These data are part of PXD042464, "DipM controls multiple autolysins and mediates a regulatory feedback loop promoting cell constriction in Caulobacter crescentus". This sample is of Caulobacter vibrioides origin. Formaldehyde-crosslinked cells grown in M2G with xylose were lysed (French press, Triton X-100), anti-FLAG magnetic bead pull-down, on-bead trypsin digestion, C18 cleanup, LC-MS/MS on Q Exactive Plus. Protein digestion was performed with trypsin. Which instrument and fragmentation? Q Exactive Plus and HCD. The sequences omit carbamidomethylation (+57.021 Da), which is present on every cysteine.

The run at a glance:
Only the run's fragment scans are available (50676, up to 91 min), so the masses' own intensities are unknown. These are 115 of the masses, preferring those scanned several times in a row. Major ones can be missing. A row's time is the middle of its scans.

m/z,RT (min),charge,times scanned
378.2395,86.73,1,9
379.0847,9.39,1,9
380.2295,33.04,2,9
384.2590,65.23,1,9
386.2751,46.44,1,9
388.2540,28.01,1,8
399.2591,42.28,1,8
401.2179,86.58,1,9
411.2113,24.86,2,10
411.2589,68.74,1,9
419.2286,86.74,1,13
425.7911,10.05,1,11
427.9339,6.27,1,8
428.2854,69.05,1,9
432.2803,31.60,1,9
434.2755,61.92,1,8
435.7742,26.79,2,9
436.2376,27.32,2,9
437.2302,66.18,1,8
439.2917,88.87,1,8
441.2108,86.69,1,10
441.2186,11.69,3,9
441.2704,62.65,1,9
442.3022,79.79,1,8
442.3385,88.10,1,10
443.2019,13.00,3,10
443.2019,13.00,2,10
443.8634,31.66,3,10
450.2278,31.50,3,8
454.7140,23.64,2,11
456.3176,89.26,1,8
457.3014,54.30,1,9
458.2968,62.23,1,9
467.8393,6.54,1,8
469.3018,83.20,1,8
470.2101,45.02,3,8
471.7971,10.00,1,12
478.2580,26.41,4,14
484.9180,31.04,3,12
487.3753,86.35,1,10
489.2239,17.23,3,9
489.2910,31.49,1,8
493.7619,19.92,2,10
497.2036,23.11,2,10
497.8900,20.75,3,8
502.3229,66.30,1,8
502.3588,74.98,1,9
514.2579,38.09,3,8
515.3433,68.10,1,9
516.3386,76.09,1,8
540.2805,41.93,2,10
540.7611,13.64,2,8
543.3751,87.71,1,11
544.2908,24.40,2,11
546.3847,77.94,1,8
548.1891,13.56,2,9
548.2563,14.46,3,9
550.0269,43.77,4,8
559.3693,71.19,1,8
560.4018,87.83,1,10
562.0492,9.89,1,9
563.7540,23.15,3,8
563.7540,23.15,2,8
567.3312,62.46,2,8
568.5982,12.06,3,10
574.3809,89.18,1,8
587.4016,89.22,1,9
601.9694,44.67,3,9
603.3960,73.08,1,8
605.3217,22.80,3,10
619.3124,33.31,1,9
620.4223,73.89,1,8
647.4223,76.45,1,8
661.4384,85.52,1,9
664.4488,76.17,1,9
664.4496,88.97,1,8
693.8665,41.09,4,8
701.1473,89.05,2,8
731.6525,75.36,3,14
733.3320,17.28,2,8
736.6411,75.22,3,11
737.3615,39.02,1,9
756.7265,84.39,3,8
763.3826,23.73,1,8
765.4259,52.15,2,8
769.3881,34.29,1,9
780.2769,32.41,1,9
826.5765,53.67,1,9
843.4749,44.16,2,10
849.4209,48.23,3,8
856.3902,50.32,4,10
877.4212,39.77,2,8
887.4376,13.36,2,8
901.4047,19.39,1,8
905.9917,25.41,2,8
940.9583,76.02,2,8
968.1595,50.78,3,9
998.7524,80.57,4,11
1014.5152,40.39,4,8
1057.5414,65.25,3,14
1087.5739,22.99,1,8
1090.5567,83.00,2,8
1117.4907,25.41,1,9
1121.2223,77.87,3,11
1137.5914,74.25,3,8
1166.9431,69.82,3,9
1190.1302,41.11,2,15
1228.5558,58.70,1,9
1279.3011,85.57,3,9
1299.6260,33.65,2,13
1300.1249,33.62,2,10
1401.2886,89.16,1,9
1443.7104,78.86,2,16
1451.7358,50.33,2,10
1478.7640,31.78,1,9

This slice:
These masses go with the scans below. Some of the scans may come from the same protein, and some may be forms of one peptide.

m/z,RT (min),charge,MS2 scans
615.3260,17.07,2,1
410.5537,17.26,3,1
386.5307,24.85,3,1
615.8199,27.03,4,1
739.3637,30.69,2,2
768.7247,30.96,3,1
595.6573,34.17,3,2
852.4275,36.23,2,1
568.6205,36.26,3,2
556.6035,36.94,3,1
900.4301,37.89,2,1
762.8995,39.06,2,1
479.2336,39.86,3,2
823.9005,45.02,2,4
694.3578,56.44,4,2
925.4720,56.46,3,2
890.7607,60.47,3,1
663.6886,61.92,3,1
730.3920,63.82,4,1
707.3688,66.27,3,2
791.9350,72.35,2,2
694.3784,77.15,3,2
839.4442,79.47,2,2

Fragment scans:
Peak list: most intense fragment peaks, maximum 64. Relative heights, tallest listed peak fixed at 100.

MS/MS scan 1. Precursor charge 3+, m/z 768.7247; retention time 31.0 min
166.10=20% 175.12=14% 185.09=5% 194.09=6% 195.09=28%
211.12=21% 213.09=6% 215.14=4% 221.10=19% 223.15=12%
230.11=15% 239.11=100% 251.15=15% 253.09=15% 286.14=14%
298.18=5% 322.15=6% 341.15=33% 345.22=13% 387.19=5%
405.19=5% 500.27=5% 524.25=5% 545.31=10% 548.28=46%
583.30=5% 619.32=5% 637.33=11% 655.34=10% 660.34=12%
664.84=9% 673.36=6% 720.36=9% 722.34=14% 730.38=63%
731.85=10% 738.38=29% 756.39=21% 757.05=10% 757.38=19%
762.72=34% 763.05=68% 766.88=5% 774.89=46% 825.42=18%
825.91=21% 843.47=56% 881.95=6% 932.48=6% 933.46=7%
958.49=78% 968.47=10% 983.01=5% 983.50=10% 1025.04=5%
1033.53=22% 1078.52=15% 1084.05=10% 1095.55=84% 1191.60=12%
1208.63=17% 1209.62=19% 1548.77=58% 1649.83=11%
Sequence: HTTTTLTPDQIHDIGQAEVAR
Match confidence: 99%
Could also be: none close
From: Conserved hypothetical cytosolic protein (CCNA_01109, A0A0H3C8N6)
Labelled peaks: 175.12: y(1) +R, 345.22: y(3) +VA, 545.31: y(5) +AE, 673.36: y(6) +Q, 730.38: y(7) +G, 843.47: y(8) +I, 958.49: y(9) +D, 1095.55: y(10) +H, 548.28: y(10)^2+, 1208.63: y(11) +I, 1548.77: y(14) +PDQ, 774.89: y(14)^2+, 1649.83: y(15) +T, 825.42: y(15)^2+, 881.95: y(16)^2+ +L, 932.48: y(17)^2+ +T, 983.01: y(18)^2+ +T, 1033.53: y(19)^2+ +T, 1084.05: y(20)^2+ +T, 239.11: b(2) +HT, 655.34: b(6), 756.39: b(7) +T, 968.47: b(9) +PD, 1209.62: b(11) +QI, 660.34: y(12)-17^2+, 221.10: b(2)-18, 322.15: b(3)-18, 524.25: b(5)-18, 637.33: b(6)-18, 738.38: b(7)-18, 1078.52: b(10)-18, 1191.60: b(11)-18, 664.84: b(12)-18^2+, 722.34: b(13)-18^2+, 211.12: a(2), 762.72: precursor-18^3+, 763.05: precursor-17^3+, 185.09: int PD-28, 213.09: int PD, 215.14: int TL, 223.15: int IH-28, 251.15: int IH, 253.09: int HD, 286.14: int DIG, 341.15: int PDQ

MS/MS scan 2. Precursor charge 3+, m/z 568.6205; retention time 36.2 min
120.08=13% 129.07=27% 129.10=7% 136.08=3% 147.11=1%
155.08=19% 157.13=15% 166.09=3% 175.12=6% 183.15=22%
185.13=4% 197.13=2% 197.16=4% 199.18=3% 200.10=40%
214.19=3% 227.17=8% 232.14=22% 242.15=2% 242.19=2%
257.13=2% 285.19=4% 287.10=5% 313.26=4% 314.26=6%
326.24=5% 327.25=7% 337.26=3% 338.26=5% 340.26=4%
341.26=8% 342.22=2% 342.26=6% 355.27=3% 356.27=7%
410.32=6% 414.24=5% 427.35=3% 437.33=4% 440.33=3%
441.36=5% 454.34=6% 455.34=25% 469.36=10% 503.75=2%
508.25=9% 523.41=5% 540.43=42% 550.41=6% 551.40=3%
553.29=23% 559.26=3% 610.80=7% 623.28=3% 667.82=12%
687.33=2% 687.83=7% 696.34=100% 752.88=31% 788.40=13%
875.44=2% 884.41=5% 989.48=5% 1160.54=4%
Sequence: GAALGNDVNLRDFEGR
Match confidence: 99%
Could also be: none close
From: Fumarylacetoacetate hydrolase family protein (xylX, A0A0H3C4T2)
Labelled peaks: 175.12: y(1) +R, 232.14: y(2) +G, 508.25: y(4) +FE, 623.28: y(5) +D, 503.75: y(8)^2+ +NLR, 553.29: y(9)^2+ +V, 610.80: y(10)^2+ +D, 667.82: y(11)^2+ +N, 696.34: y(12)^2+ +G, 752.88: y(13)^2+ +L, 788.40: y(14)^2+ +A, 129.07: b(2) +GA, 200.10: b(3) +A, 875.44: y(7)-17, 989.48: y(8)-17, 687.33: y(12)-18^2+, 687.83: y(12)-17^2+, 157.13: int AL-28, 185.13: int AL, 242.15: int ALG, 287.10: int GND, 120.08: immonium F

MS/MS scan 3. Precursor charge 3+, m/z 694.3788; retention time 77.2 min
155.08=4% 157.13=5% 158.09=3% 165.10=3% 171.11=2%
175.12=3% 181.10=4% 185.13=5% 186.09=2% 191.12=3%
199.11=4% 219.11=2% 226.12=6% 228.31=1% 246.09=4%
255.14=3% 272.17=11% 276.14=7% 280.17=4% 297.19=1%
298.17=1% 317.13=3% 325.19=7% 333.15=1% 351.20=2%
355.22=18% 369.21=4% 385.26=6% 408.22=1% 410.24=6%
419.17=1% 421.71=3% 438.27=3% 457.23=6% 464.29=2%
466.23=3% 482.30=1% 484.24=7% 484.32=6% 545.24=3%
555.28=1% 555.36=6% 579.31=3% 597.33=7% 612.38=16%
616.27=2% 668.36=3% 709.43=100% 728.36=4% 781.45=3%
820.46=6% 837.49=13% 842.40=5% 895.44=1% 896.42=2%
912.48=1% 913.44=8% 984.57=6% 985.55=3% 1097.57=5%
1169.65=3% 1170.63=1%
Sequence: IAPTVADLMNAFQPGAVIPR
Match confidence: 98%
Could also be: none close
From: Fumarylacetoacetate hydrolase family protein (xylX, A0A0H3C4T2)
Labelled peaks: 175.12: y(1) +R, 272.17: y(2) +P, 385.26: y(3) +I, 484.32: y(4) +V, 555.36: y(5) +A, 612.38: y(6) +G, 709.43: y(7) +P, 355.22: y(7)^2+, 837.49: y(8) +Q, 1169.65: y(11) +NAF, 185.13: b(2) +IA, 482.30: b(5) +PTV, 668.36: b(7) +AD, 781.45: b(8) +L, 1097.57: b(11) +MNA, 158.09: y(1)-17, 255.14: y(2)-17, 820.46: y(8)-17, 464.29: b(5)-18, 157.13: a(2), 155.08: int PG, 171.11: int VA, 181.10: int PT-18, 186.09: int NA, 191.12: int AF-28, 199.11: int PT, 219.11: int AF, 226.12: int QP, 246.09: int MN, 276.14: int FQ, 280.17: int PTV-18, 298.17: int PTV, 317.13: int MNA, 325.19: int PGAV, 333.15: int NAF, 369.21: int APTV, 438.27: int PGAVI, 484.24: int PTVAD, 597.33: int PTVADL

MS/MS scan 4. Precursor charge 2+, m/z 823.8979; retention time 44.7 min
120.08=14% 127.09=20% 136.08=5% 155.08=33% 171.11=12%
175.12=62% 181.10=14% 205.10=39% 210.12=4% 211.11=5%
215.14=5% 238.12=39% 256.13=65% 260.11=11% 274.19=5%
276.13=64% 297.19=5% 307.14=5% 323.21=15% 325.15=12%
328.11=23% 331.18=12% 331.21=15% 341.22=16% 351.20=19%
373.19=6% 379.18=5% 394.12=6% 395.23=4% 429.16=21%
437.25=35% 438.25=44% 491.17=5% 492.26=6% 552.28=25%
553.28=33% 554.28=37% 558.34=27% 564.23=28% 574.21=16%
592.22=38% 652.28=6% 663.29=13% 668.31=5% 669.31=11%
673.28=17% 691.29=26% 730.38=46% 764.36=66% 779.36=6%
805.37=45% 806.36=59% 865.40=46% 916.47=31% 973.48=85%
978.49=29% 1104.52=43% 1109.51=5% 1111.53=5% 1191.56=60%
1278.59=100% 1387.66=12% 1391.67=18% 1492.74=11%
Sequence: GPTLSSMGWGDQVGVR
Match confidence: 99%
Could also be: none close
From: Fumarylacetoacetate hydrolase family protein (xylX, A0A0H3C4T2)
Labelled peaks: 175.12: y(1) +R, 274.19: y(2) +V, 331.21: y(3) +G, 558.34: y(5) +QV, 730.38: y(7) +GD, 916.47: y(8) +W, 973.48: y(9) +G, 1104.52: y(10) +M, 1191.56: y(11) +S, 1278.59: y(12) +S, 1391.67: y(13) +L, 155.08: b(2) +GP, 256.13: b(3) +T, 238.12: b(3)-18, 351.20: b(4)-18, 127.09: a(2), 215.14: int TL

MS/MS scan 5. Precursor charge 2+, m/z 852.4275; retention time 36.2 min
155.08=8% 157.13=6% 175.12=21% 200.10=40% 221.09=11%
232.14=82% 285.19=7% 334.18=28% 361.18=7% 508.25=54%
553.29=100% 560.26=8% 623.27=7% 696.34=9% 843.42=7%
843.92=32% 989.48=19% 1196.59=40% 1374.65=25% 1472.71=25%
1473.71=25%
The same neutral mass as scan 2, in a different charge state and at about the same time. Recurring here: that scan's b(3), y(1), y(2), y(4), y(5), y(9)^2+ and y(12)^2+.
Sequence: GAALGNDVNLRDFEGR
Match confidence: 99%
Could also be: none close
From: Fumarylacetoacetate hydrolase family protein (xylX, A0A0H3C4T2)
Labelled peaks: 175.12: y(1) +R, 232.14: y(2) +G, 361.18: y(3) +E, 508.25: y(4) +F, 623.27: y(5) +D, 553.29: y(9)^2+, 696.34: y(12)^2+ +GND, 200.10: b(3) +GAA, 1196.59: b(12), 1472.71: b(14) +FE, 989.48: y(8)-17, 1374.65: y(12)-17, 843.42: precursor-18^2+, 843.92: precursor-17^2+, 1473.71: b(14) M+1

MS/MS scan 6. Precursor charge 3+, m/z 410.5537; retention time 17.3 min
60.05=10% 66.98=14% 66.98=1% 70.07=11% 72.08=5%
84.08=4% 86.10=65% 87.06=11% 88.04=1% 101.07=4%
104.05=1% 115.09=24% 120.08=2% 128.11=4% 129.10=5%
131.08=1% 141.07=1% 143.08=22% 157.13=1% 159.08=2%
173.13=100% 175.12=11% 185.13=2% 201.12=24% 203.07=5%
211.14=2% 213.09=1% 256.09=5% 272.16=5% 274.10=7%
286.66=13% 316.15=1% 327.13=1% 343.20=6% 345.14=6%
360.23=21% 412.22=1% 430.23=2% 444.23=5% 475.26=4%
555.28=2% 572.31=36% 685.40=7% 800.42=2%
Sequence: SLAASDLPDGKR
Match confidence: 99%
Could also be: none close
From: Conserved hypothetical cytosolic protein (CCNA_01109, A0A0H3C8N6)
Labelled peaks: 175.12: y(1) +R, 360.23: y(3) +GK, 475.26: y(4) +D, 572.31: y(5) +P, 286.66: y(5)^2+, 685.40: y(6) +L, 800.42: y(7) +D, 444.23: y(8)^2+ +S, 201.12: b(2) +SL, 272.16: b(3) +A, 343.20: b(4) +A, 430.23: b(5) +S, 555.28: y(5)-17, 412.22: b(5)-18, 60.05: a(1), 173.13: a(2), 115.09: int AA-28, 131.08: int AS-28, 141.07: int AS-18, 143.08: int AA, 157.13: int LA-28, 159.08: int AS, 185.13: int LA, 203.07: int SD, 211.14: int LP, 213.09: int PD, 256.09: int ASD-18, 274.10: int ASD, 316.15: int SDL, 345.14: int AASD, 70.07: immonium P, 84.08: immonium K-17, 86.10: immonium L/I, 88.04: immonium D

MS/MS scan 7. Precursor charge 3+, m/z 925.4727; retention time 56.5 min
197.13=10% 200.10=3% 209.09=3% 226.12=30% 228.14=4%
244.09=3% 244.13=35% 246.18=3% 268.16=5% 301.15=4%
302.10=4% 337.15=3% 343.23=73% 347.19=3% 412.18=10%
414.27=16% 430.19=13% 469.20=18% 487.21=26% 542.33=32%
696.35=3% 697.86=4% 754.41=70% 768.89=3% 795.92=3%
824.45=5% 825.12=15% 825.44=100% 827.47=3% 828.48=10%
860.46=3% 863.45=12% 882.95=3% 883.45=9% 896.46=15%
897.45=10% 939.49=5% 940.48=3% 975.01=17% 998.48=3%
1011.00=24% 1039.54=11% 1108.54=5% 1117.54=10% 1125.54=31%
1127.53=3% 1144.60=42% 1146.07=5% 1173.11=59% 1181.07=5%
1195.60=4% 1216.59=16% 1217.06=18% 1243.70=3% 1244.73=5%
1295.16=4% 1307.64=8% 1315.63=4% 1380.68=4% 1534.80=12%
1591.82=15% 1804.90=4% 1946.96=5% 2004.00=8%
Sequence: GEDKGPLEALDIRPVWEDPDGAAPVK
Match confidence: 98%
Could also be: none close
From: Fumarylacetoacetate hydrolase family protein (xylX, A0A0H3C4T2)
Labelled peaks: 246.18: y(2) +VK, 343.23: y(3) +P, 414.27: y(4) +A, 542.33: y(6) +GA, 754.41: y(8) +PD, 998.48: y(10) +ED, 1380.68: y(13) +PVW, 768.89: y(14)^2+ +R, 825.44: y(15)^2+ +I, 882.95: y(16)^2+ +D, 939.49: y(17)^2+ +L, 975.01: y(18)^2+ +A, 1039.54: y(19)^2+ +E, 1144.60: y(21)^2+ +PL, 1173.11: y(22)^2+ +G, 863.45: y(24)^3+ +DK, 302.10: b(3) +GED, 430.19: b(4) +K, 487.21: b(5) +G, 1125.54: b(11), 697.86: b(13)^2+ +IR, 795.92: b(15)^2+ +PV, 1011.00: b(18)^2+ +WED, 1181.07: b(22)^2+, 1216.59: b(23)^2+ +A, 412.18: b(4)-18, 469.20: b(5)-18, 1108.54: b(20)-17^2+, 197.13: int PV, 200.10: int GAA, 244.09: int DGA, 244.13: int DK, 268.16: int GPL, 301.15: int DKG

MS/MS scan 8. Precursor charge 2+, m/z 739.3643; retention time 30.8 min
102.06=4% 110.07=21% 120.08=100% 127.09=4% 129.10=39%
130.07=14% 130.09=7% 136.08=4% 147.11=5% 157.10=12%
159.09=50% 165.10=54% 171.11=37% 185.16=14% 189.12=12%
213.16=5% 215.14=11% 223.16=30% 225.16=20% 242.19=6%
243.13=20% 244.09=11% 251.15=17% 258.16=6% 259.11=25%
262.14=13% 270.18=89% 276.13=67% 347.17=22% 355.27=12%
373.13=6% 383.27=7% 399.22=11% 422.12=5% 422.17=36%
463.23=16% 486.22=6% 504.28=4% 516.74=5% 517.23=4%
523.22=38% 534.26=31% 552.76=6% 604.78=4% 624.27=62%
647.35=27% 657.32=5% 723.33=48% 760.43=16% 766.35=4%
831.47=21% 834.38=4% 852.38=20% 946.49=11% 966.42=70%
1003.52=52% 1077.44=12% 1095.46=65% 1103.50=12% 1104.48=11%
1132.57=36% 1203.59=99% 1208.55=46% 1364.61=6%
Sequence: LGVLENEVTTCDK
Match confidence: 99%
Could also be: none close
From: Fumarylacetoacetate hydrolase family protein (xylX, A0A0H3C4T2)
Labelled peaks: 147.11: y(1) +K, 262.14: y(2) +D, 422.17: y(3) +C, 523.22: y(4) +T, 624.27: y(5) +T, 723.33: y(6) +V, 852.38: y(7) +E, 966.42: y(8) +N, 1095.46: y(9) +E, 1208.55: y(10) +L, 604.78: y(10)^2+, 171.11: b(2) +LG, 270.18: b(3) +V, 383.27: b(4) +L, 129.10: y(1)-18, 130.09: y(1)-17, 1077.44: y(9)-18, 242.19: a(3), 355.27: a(4), 373.13: int ENE, 399.22: int GVLE, 486.22: int LENE, 102.06: immonium E

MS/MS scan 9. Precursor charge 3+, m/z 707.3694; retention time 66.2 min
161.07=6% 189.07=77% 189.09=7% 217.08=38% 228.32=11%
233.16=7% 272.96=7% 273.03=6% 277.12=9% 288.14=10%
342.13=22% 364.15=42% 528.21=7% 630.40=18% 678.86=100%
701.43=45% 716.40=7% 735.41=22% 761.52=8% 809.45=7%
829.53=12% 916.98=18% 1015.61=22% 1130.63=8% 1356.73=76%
Sequence: MGVSEFLPEDWKAATLLGR
Match confidence: 99%
Could also be: none close
From: Fumarylacetoacetate hydrolase family protein (xylX, A0A0H3C4T2)
Labelled peaks: 630.40: y(6), 701.43: y(7) +A, 829.53: y(8) +K, 1015.61: y(9) +W, 1130.63: y(10) +D, 1356.73: y(12) +PE, 678.86: y(12)^2+, 735.41: y(13)^2+ +L, 916.98: y(16)^2+ +SEF, 189.07: b(2) +MG, 288.14: b(3) +V, 161.07: a(2), 189.09: int SE-28, 217.08: int SE, 277.12: int EF, 342.13: int PED, 364.15: int SEF, 528.21: int PEDW

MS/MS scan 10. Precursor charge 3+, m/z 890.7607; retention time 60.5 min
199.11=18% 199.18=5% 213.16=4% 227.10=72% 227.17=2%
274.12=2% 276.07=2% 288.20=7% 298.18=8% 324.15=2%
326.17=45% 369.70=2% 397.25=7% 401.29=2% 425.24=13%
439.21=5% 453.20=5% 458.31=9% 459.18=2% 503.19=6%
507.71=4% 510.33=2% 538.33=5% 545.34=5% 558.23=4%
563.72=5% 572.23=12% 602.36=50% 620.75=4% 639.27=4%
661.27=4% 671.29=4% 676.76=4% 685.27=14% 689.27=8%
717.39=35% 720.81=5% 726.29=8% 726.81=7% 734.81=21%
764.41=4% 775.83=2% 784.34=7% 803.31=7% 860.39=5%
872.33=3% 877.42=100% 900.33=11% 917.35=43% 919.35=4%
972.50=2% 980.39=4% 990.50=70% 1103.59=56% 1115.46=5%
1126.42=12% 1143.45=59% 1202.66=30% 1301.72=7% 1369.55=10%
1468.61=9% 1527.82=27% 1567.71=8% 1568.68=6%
Sequence: YDSHWNNPEPEVVLLCDGSGLIR
Match confidence: 99%
Could also be: none close
From: Fumarylacetoacetate hydrolase family protein (xylX, A0A0H3C4T2)
Labelled peaks: 288.20: y(2) +IR, 401.29: y(3) +L, 458.31: y(4) +G, 545.34: y(5) +S, 602.36: y(6) +G, 717.39: y(7) +D, 877.42: y(8) +C, 439.21: y(8)^2+, 990.50: y(9) +L, 1103.59: y(10) +L, 1202.66: y(11) +V, 1301.72: y(12) +V, 1527.82: y(14) +PE, 764.41: y(14)^2+, 503.19: b(4), 689.27: b(5) +W, 803.31: b(6) +N, 917.35: b(7) +N, 459.18: b(7)^2+, 507.71: b(8)^2+ +P, 1143.45: b(9) +E, 572.23: b(9)^2+, 620.75: b(10)^2+ +P, 1369.55: b(11) +E, 685.27: b(11)^2+, 1468.61: b(12) +V, 734.81: b(12)^2+, 784.34: b(13)^2+ +V, 860.39: y(8)-17, 972.50: y(9)-18, 900.33: b(7)-17, 1126.42: b(9)-17, 563.72: b(9)-17^2+, 676.76: b(11)-17^2+, 726.29: b(12)-17^2+, 775.83: b(13)-17^2+, 661.27: a(5), 199.11: int PE-28, 199.18: int LL-28, 213.16: int VL, 227.10: int PE, 227.17: int LL, 274.12: int LC, 276.07: int CD, 324.15: int PEP, 326.17: int PEV, 425.24: int PEVV, 453.20: int PEPE, 538.33: int PEVVL

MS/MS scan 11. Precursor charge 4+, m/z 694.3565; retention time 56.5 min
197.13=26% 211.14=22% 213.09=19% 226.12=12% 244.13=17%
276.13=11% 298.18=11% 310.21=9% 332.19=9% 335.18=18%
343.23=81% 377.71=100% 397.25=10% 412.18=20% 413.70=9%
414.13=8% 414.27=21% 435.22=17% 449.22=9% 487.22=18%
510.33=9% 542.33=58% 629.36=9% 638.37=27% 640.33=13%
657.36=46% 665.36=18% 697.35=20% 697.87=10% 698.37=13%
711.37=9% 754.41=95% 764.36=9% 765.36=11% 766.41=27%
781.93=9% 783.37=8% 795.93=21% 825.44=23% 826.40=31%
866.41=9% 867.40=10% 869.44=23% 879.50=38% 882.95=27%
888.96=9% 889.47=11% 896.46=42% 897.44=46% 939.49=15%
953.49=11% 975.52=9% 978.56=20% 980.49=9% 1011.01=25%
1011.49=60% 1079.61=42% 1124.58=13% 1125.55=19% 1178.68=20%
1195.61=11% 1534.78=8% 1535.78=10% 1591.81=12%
Same neutral mass as scan 7, in a different charge state and at about the same time. Recurring here: that scan's b(18)^2+, y(3), y(4), y(6), y(8), y(15)^2+, y(16)^2+ and y(17)^2+.
Sequence: GEDKGPLEALDIRPVWEDPDGAAPVK
Match confidence: 99%
Could also be: none close
From: Fumarylacetoacetate hydrolase family protein (xylX, A0A0H3C4T2)
Labelled peaks: 343.23: y(3) +PVK, 414.27: y(4) +A, 542.33: y(6) +GA, 657.36: y(7) +D, 754.41: y(8) +P, 377.71: y(8)^2+, 869.44: y(9) +D, 435.22: y(9)^2+, 825.44: y(15)^2+, 882.95: y(16)^2+ +D, 939.49: y(17)^2+ +L, 487.22: b(5), 697.35: b(7) +PL, 826.40: b(8) +E, 413.70: b(8)^2+, 897.44: b(9) +A, 449.22: b(9)^2+, 1125.55: b(11) +LD, 697.87: b(13)^2+ +IR, 795.93: b(15)^2+ +PV, 888.96: b(16)^2+ +W, 953.49: b(17)^2+ +E, 1011.01: b(18)^2+ +D, 397.25: y(4)-17, 640.33: y(7)-17, 412.18: b(4)-18, 197.13: int PV, 211.14: int PL, 213.09: int DP, 244.13: int DK, 698.37: b(13)^2+ M+1, 889.47: b(16)^2+ M+1

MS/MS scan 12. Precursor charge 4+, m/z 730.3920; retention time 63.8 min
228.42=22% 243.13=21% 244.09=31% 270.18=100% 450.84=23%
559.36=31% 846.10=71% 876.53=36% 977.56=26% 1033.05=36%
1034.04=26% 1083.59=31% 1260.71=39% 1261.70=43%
Sequence: LGVLENEVTTCDKAKPWTFGISALIR
Match confidence: 60%
Could also be: other (40%)
From: Fumarylacetoacetate hydrolase family protein (xylX, A0A0H3C4T2), if the peptide is right
Labelled peaks: 559.36: y(5), 876.53: y(8) +FGI, 1260.71: y(11) +PWT, 1033.05: y(18)^2+, 846.10: y(22)^3+, 270.18: b(3) +LGV, 243.13: int LE, 244.09: int EN

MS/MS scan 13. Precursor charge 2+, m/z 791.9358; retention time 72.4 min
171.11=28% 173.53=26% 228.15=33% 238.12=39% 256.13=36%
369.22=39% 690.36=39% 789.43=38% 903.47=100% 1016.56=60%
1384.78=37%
Sequence: PTPSALLNVMIEAAR
Match confidence: 90%
Could also be: none close
From: Inositol-1-monophosphatase (CCNA_03378, A0A0H3CD45)
Labelled peaks: 690.36: y(6), 789.43: y(7) +V, 903.47: y(8) +N, 1016.56: y(9) +L, 1384.78: y(13), 228.15: y(2)-18, 171.11: a(2), 369.22: int PSAL

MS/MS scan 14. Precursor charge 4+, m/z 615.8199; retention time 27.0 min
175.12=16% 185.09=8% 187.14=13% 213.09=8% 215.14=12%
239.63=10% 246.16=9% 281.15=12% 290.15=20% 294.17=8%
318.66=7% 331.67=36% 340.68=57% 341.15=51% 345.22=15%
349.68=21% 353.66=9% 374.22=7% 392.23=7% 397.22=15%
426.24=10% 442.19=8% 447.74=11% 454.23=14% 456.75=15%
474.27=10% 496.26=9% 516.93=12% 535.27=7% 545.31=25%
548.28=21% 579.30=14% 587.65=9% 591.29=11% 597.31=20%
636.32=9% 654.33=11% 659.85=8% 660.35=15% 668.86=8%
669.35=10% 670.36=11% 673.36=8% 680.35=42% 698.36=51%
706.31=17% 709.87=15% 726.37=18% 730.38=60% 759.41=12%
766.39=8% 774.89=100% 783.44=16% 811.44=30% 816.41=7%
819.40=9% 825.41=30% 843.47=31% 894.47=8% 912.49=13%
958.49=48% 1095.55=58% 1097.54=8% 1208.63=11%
Against scan 1, the neutral mass is about 156.10 Da heavier. The peaks in common include that scan's y(7), y(8), y(9), y(10), y(10)^2+, y(11), y(14)^2+ and y(15)^2+. Moved by the same mass: that scan's b(6) to 811.44 (b(7) here), b(7) to 912.49 (b(8) here).
Sequence: RHTTTTLTPDQIHDIGQAEVAR
Match confidence: 99%
Could also be: none close
From: Conserved hypothetical cytosolic protein (CCNA_01109, A0A0H3C8N6)
Labelled peaks: 175.12: y(1) +R, 246.16: y(2) +A, 345.22: y(3) +V, 474.27: y(4) +E, 545.31: y(5) +A, 673.36: y(6) +Q, 730.38: y(7) +G, 843.47: y(8) +I, 958.49: y(9) +D, 1095.55: y(10) +H, 548.28: y(10)^2+, 1208.63: y(11) +I, 668.86: y(12)^2+ +Q, 726.37: y(13)^2+ +D, 774.89: y(14)^2+ +P, 516.93: y(14)^3+, 825.41: y(15)^2+ +T, 294.17: b(2) +RH, 496.26: b(4) +TT, 597.31: b(5) +T, 698.36: b(6) +T, 349.68: b(6)^2+, 811.44: b(7) +L, 912.49: b(8) +T, 456.75: b(8)^2+, 659.85: y(12)-18^2+, 816.41: y(15)-18^2+, 239.63: b(4)-18^2+, 579.30: b(5)-18, 290.15: b(5)-18^2+, 680.35: b(6)-18, 340.68: b(6)-18^2+, 397.22: b(7)-18^2+, 894.47: b(8)-18, 447.74: b(8)-18^2+, 670.36: a(6), 783.44: a(7), 185.09: int PD-28, 187.14: int TL-28, 213.09: int PD, 215.14: int TL, 341.15: int PDQ, 442.19: int TPDQ, 454.23: int PDQI, 591.29: int PDQIH, 706.31: int PDQIHD, 669.35: y(12)^2+ M+1

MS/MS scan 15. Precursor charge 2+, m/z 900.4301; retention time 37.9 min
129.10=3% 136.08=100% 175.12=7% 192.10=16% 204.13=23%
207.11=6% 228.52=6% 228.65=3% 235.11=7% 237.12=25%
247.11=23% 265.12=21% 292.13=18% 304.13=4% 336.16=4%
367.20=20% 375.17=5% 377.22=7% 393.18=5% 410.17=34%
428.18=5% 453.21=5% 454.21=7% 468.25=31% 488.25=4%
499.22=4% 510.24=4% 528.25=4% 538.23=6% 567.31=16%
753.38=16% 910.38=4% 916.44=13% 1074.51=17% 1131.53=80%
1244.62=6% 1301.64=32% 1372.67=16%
Sequence: no confident match

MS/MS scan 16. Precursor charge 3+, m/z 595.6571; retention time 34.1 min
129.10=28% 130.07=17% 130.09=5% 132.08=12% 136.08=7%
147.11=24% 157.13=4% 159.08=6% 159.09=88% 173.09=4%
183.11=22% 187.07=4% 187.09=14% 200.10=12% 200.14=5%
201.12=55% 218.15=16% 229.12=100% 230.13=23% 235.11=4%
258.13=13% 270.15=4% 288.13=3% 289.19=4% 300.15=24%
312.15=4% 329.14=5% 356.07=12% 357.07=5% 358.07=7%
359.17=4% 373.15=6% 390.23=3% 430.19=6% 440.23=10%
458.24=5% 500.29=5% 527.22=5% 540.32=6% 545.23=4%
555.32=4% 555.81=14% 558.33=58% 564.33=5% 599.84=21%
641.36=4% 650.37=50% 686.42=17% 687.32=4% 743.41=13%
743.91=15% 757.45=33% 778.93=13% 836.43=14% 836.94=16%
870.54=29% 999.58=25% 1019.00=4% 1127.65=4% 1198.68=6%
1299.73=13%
Sequence: IDAWTAQELAKPATAAK
Match confidence: 99%
Could also be: none close
From: Conserved hypothetical cytosolic protein (CCNA_01109, A0A0H3C8N6)
Labelled peaks: 147.11: y(1) +K, 218.15: y(2) +A, 289.19: y(3) +A, 390.23: y(4) +T, 558.33: y(6) +PA, 686.42: y(7) +K, 757.45: y(8) +A, 870.54: y(9) +L, 999.58: y(10) +E, 500.29: y(10)^2+, 1127.65: y(11) +Q, 564.33: y(11)^2+, 1198.68: y(12) +A, 599.84: y(12)^2+, 1299.73: y(13) +T, 650.37: y(13)^2+, 743.41: y(14)^2+ +W, 778.93: y(15)^2+ +A, 836.43: y(16)^2+ +D, 229.12: b(2) +ID, 300.15: b(3) +A, 129.10: y(1)-18, 130.09: y(1)-17, 200.14: y(2)-18, 540.32: y(6)-18, 555.32: y(11)-18^2+, 555.81: y(11)-17^2+, 641.36: y(13)-18^2+, 201.12: a(2), 173.09: int TA, 187.07: int DA, 200.10: int AQ, 230.13: int AW-28, 258.13: int AW, 270.15: int PAT, 288.13: int WT, 329.14: int AQE, 359.17: int AWT, 373.15: int DAW, 430.19: int TAQE, 159.09: immonium W, 743.91: y(14)^2+ M+1, 836.94: y(16)^2+ M+1

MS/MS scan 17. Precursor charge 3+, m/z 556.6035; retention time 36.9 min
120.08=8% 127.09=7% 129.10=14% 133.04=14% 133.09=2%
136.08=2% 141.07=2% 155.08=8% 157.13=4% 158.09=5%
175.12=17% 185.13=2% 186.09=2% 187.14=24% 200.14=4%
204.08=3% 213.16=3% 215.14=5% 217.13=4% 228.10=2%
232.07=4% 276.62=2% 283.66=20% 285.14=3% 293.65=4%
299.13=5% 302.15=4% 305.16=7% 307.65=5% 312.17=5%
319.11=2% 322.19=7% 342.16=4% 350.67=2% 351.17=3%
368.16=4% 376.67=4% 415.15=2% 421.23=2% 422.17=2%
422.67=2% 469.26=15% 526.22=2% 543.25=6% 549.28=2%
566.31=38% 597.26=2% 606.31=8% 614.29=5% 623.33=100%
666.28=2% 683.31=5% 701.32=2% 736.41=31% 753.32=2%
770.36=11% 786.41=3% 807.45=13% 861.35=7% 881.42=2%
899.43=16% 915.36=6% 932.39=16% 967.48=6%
Sequence: AKDNNASCAIGPFFR
Match confidence: 95%
Could also be: none close
From: Fumarylacetoacetate hydrolase family protein (xylX, A0A0H3C4T2)
Labelled peaks: 175.12: y(1) +R, 322.19: y(2) +F, 469.26: y(3) +F, 566.31: y(4) +P, 283.66: y(4)^2+, 623.33: y(5) +G, 312.17: y(5)^2+, 736.41: y(6) +I, 807.45: y(7) +A, 967.48: y(8) +C, 200.14: b(2) +AK, 543.25: b(5) +DNN, 614.29: b(6) +A, 307.65: b(6)^2+, 701.32: b(7) +S, 351.17: b(7)^2+, 861.35: b(8) +C, 932.39: b(9) +A, 158.09: y(1)-17, 305.16: y(2)-17, 549.28: y(4)-17, 606.31: y(5)-17, 526.22: b(5)-17, 597.26: b(6)-17, 299.13: b(6)-17^2+, 683.31: b(7)-18, 342.16: b(7)-18^2+, 422.17: b(8)-18^2+, 422.67: b(8)-17^2+, 915.36: b(9)-17, 127.09: int GP-28, 155.08: int GP, 157.13: int AI-28, 185.13: int AI, 186.09: int NA, 204.08: int CA-28, 232.07: int CA, 302.15: int GPF, 319.11: int ASC, 415.15: int DNNA, 120.08: immonium F, 133.04: immonium C(cam)

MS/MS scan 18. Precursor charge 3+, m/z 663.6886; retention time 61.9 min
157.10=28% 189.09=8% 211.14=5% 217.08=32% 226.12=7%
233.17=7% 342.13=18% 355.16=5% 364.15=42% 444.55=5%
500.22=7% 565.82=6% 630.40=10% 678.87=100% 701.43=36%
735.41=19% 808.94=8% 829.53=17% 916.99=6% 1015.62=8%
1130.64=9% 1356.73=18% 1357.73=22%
Compared with scan 9, this peptide measures about 131.04 Da lighter. Recurring here: that scan's y(7), y(8), y(9), y(10), y(12), y(12)^2+, y(13)^2+ and y(16)^2+. Moved by the same mass: that scan's b(3) to 157.10 (b(2) here).
Sequence: GVSEFLPEDWKAATLLGR
Match confidence: 99%
Could also be: none close
From: Fumarylacetoacetate hydrolase family protein (xylX, A0A0H3C4T2)
Labelled peaks: 630.40: y(6), 701.43: y(7) +A, 829.53: y(8) +K, 1015.62: y(9) +W, 1130.64: y(10) +D, 565.82: y(10)^2+, 1356.73: y(12) +PE, 678.87: y(12)^2+, 735.41: y(13)^2+ +L, 808.94: y(14)^2+ +F, 916.99: y(16)^2+ +SE, 157.10: b(2) +GV, 226.12: b(3)-18, 355.16: b(4)-18, 189.09: int SE-28, 211.14: int LP, 217.08: int SE, 342.13: int PED, 364.15: int SEF, 1357.73: y(12) M+1

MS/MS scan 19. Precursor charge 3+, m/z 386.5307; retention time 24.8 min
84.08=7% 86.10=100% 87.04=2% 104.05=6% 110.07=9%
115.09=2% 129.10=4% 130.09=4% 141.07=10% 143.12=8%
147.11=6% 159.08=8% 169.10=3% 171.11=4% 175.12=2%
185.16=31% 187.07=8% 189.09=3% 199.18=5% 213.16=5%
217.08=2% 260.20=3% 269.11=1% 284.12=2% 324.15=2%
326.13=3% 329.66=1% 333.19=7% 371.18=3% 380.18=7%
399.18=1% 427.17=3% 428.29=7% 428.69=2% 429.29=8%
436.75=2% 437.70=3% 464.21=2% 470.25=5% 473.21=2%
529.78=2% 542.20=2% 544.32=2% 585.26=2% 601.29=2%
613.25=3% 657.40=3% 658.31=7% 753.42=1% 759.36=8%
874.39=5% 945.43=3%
Sequence: LVADTGMHWK
Match confidence: 99%
Could also be: none close
From: Conserved hypothetical cytosolic protein (CCNA_01109, A0A0H3C8N6)
Labelled peaks: 147.11: y(1) +K, 333.19: y(2) +W, 470.25: y(3) +H, 601.29: y(4) +M, 658.31: y(5) +G, 329.66: y(5)^2+, 759.36: y(6) +T, 380.18: y(6)^2+, 874.39: y(7) +D, 437.70: y(7)^2+, 945.43: y(8) +A, 473.21: y(8)^2+, 213.16: b(2) +LV, 129.10: y(1)-18, 130.09: y(1)-17, 371.18: y(6)-18^2+, 428.69: y(7)-18^2+, 464.21: y(8)-18^2+, 185.16: a(2), 141.07: int TG-18, 143.12: int VA-28, 159.08: int TG, 171.11: int VA, 187.07: int AD, 189.09: int DT-28, 217.08: int DT, 269.11: int MH, 324.15: int HW, 326.13: int GMH, 427.17: int TGMH, 84.08: immonium K-17, 86.10: immonium L/I, 104.05: immonium M, 110.07: immonium H

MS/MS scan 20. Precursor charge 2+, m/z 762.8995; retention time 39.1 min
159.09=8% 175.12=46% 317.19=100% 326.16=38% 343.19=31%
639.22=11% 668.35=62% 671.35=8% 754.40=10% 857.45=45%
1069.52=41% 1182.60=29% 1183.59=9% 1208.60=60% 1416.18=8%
Sequence: WRLPDVSPAADAAR
Match confidence: 90%
Could also be: none close
From: Conserved hypothetical cytosolic protein (CCNA_01109, A0A0H3C8N6)
Labelled peaks: 175.12: y(1) +R, 317.19: y(3) +AA, 671.35: y(7), 857.45: y(9) +VS, 1069.52: y(11) +PD, 1182.60: y(12) +L, 343.19: b(2) +WR, 668.35: b(5) +LPD, 1208.60: b(11), 326.16: b(2)-17, 754.40: precursor-17^2+, 159.09: immonium W

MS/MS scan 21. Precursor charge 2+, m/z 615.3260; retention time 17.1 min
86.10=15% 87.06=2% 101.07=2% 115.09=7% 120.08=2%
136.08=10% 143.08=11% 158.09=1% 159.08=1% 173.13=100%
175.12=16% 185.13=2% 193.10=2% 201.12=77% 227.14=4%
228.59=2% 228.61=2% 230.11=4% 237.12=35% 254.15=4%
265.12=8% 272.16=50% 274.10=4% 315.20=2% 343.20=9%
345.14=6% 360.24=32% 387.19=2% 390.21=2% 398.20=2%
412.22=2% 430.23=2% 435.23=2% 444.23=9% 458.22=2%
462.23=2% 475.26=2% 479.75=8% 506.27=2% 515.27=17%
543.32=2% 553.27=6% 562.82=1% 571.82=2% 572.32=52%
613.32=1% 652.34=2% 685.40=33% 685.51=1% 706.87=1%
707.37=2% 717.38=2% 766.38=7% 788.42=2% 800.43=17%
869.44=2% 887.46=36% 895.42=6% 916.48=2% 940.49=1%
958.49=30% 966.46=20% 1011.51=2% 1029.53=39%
Same neutral mass as scan 6, in a different charge state and at about the same time. Recurring here: that scan's b(5), y(1), y(3), y(4), y(5), y(6), y(7) and y(8)^2+.
Sequence: SLAASDLPDGKR
Match confidence: 99%
Could also be: none close
From: Conserved hypothetical cytosolic protein (CCNA_01109, A0A0H3C8N6)
Labelled peaks: 175.12: y(1) +R, 360.24: y(3) +GK, 475.26: y(4) +D, 572.32: y(5) +P, 685.40: y(6) +L, 800.43: y(7) +D, 887.46: y(8) +S, 444.23: y(8)^2+, 958.49: y(9) +A, 479.75: y(9)^2+, 1029.53: y(10) +A, 515.27: y(10)^2+, 571.82: y(11)^2+ +L, 201.12: b(2) +SL, 272.16: b(3) +A, 343.20: b(4) +A, 430.23: b(5) +S, 158.09: y(1)-17, 869.44: y(8)-18, 435.23: y(8)-18^2+, 940.49: y(9)-18, 1011.51: y(10)-18, 506.27: y(10)-18^2+, 254.15: b(3)-18, 412.22: b(5)-18, 173.13: a(2), 315.20: a(4), 115.09: int AA-28, 143.08: int AA, 159.08: int AS, 185.13: int LA, 230.11: int AAS, 274.10: int ASD, 345.14: int AASD, 387.19: int ASDL, 398.20: int PDGK, 86.10: immonium L/I
Likely also present: TYAENVYQSR, charge 2, m/z 615.79; its peaks: 265.12: b(2), 390.21: y(3), 553.27: y(4), 652.34: y(5), 766.38: y(6), 895.42: y(7), 966.46: y(8)

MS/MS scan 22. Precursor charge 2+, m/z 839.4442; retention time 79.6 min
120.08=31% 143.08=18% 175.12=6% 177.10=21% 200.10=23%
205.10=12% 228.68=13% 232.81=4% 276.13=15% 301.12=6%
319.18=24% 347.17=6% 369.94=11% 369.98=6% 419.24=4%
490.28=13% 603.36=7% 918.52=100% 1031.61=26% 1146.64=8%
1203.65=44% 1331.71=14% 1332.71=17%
Sequence: AAGFQGDLPAFIAMLR
Match confidence: 99%
Could also be: none close
From: Conserved hypothetical cytosolic protein (CCNA_01109, A0A0H3C8N6)
Labelled peaks: 175.12: y(1) +R, 419.24: y(3) +ML, 490.28: y(4) +A, 603.36: y(5) +I, 918.52: y(8) +PAF, 1031.61: y(9) +L, 1146.64: y(10) +D, 1203.65: y(11) +G, 1331.71: y(12) +Q, 143.08: b(2) +AA, 200.10: b(3) +G, 347.17: b(4) +F, 319.18: a(4), 177.10: int GF-28, 205.10: int GF, 276.13: int FQ, 301.12: int QGD, 120.08: immonium F, 1332.71: y(12) M+1

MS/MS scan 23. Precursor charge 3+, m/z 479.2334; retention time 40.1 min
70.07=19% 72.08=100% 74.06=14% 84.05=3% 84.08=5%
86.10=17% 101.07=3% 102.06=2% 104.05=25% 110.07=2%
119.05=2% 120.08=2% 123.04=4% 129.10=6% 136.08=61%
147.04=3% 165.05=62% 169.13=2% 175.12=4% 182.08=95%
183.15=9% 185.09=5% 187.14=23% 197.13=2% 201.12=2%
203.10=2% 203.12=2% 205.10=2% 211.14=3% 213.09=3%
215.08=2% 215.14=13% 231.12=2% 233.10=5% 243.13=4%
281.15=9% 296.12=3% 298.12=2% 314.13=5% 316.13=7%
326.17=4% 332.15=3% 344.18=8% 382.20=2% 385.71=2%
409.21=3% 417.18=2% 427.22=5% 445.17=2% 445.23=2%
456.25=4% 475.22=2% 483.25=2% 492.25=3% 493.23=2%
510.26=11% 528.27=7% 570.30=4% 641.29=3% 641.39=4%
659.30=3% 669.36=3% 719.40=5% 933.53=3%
Sequence: none found

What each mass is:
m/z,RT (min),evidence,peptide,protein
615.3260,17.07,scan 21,SLAASDLPDGKR,Conserved hypothetical cytosolic protein (A0A0H3C8N6)
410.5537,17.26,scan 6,SLAASDLPDGKR,Conserved hypothetical cytosolic protein (A0A0H3C8N6)
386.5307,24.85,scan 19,LVADTGMHWK,Conserved hypothetical cytosolic protein (A0A0H3C8N6)
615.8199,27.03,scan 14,RHTTTTLTPDQIHDIGQAEVAR,Conserved hypothetical cytosolic protein (A0A0H3C8N6)
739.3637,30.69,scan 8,LGVLENEVTTCDK,xylX
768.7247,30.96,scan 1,HTTTTLTPDQIHDIGQAEVAR,Conserved hypothetical cytosolic protein (A0A0H3C8N6)
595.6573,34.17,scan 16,IDAWTAQELAKPATAAK,Conserved hypothetical cytosolic protein (A0A0H3C8N6)
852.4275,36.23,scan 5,GAALGNDVNLRDFEGR,xylX
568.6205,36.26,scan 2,GAALGNDVNLRDFEGR,xylX
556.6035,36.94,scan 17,AKDNNASCAIGPFFR,xylX
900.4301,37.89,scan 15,unknown,-
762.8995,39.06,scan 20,WRLPDVSPAADAAR,Conserved hypothetical cytosolic protein (A0A0H3C8N6)
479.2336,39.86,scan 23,unknown,-
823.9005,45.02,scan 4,GPTLSSMGWGDQVGVR,xylX
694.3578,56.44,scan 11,GEDKGPLEALDIRPVWEDPDGAAPVK,xylX
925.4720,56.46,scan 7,GEDKGPLEALDIRPVWEDPDGAAPVK,xylX
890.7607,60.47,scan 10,YDSHWNNPEPEVVLLCDGSGLIR,xylX
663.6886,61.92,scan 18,GVSEFLPEDWKAATLLGR,xylX
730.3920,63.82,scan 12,LGVLENEVTTCDKAKPWTFGISALIR (uncertain),"xylX, if the peptide is right"
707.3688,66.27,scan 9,MGVSEFLPEDWKAATLLGR,xylX
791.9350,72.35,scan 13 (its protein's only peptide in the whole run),PTPSALLNVMIEAAR,Inositol-1-monophosphatase (A0A0H3CD45) (rests on one peptide)
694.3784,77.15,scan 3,IAPTVADLMNAFQPGAVIPR,xylX
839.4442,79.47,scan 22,AAGFQGDLPAFIAMLR,Conserved hypothetical cytosolic protein (A0A0H3C8N6)

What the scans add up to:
- Scans 1, 6, 14, 16, 19, 20, 21 and 22: 7 peptides of Conserved hypothetical cytosolic protein (CCNA_01109, A0A0H3C8N6). These scans cover residues 59-72, 256-267, 275-296, 307-322, 483-492 and 577-593 of its 596 residues.
- Scans 2, 3, 4, 5, 7, 8, 9, 10, 11, 17 and 18: 9 peptides of Fumarylacetoacetate hydrolase family protein (xylX, A0A0H3C4T2). These scans cover residues 1-19, 42-87, 180-234, 242-256 and 351-363 of its 384 residues. Scan 12 may belong here too.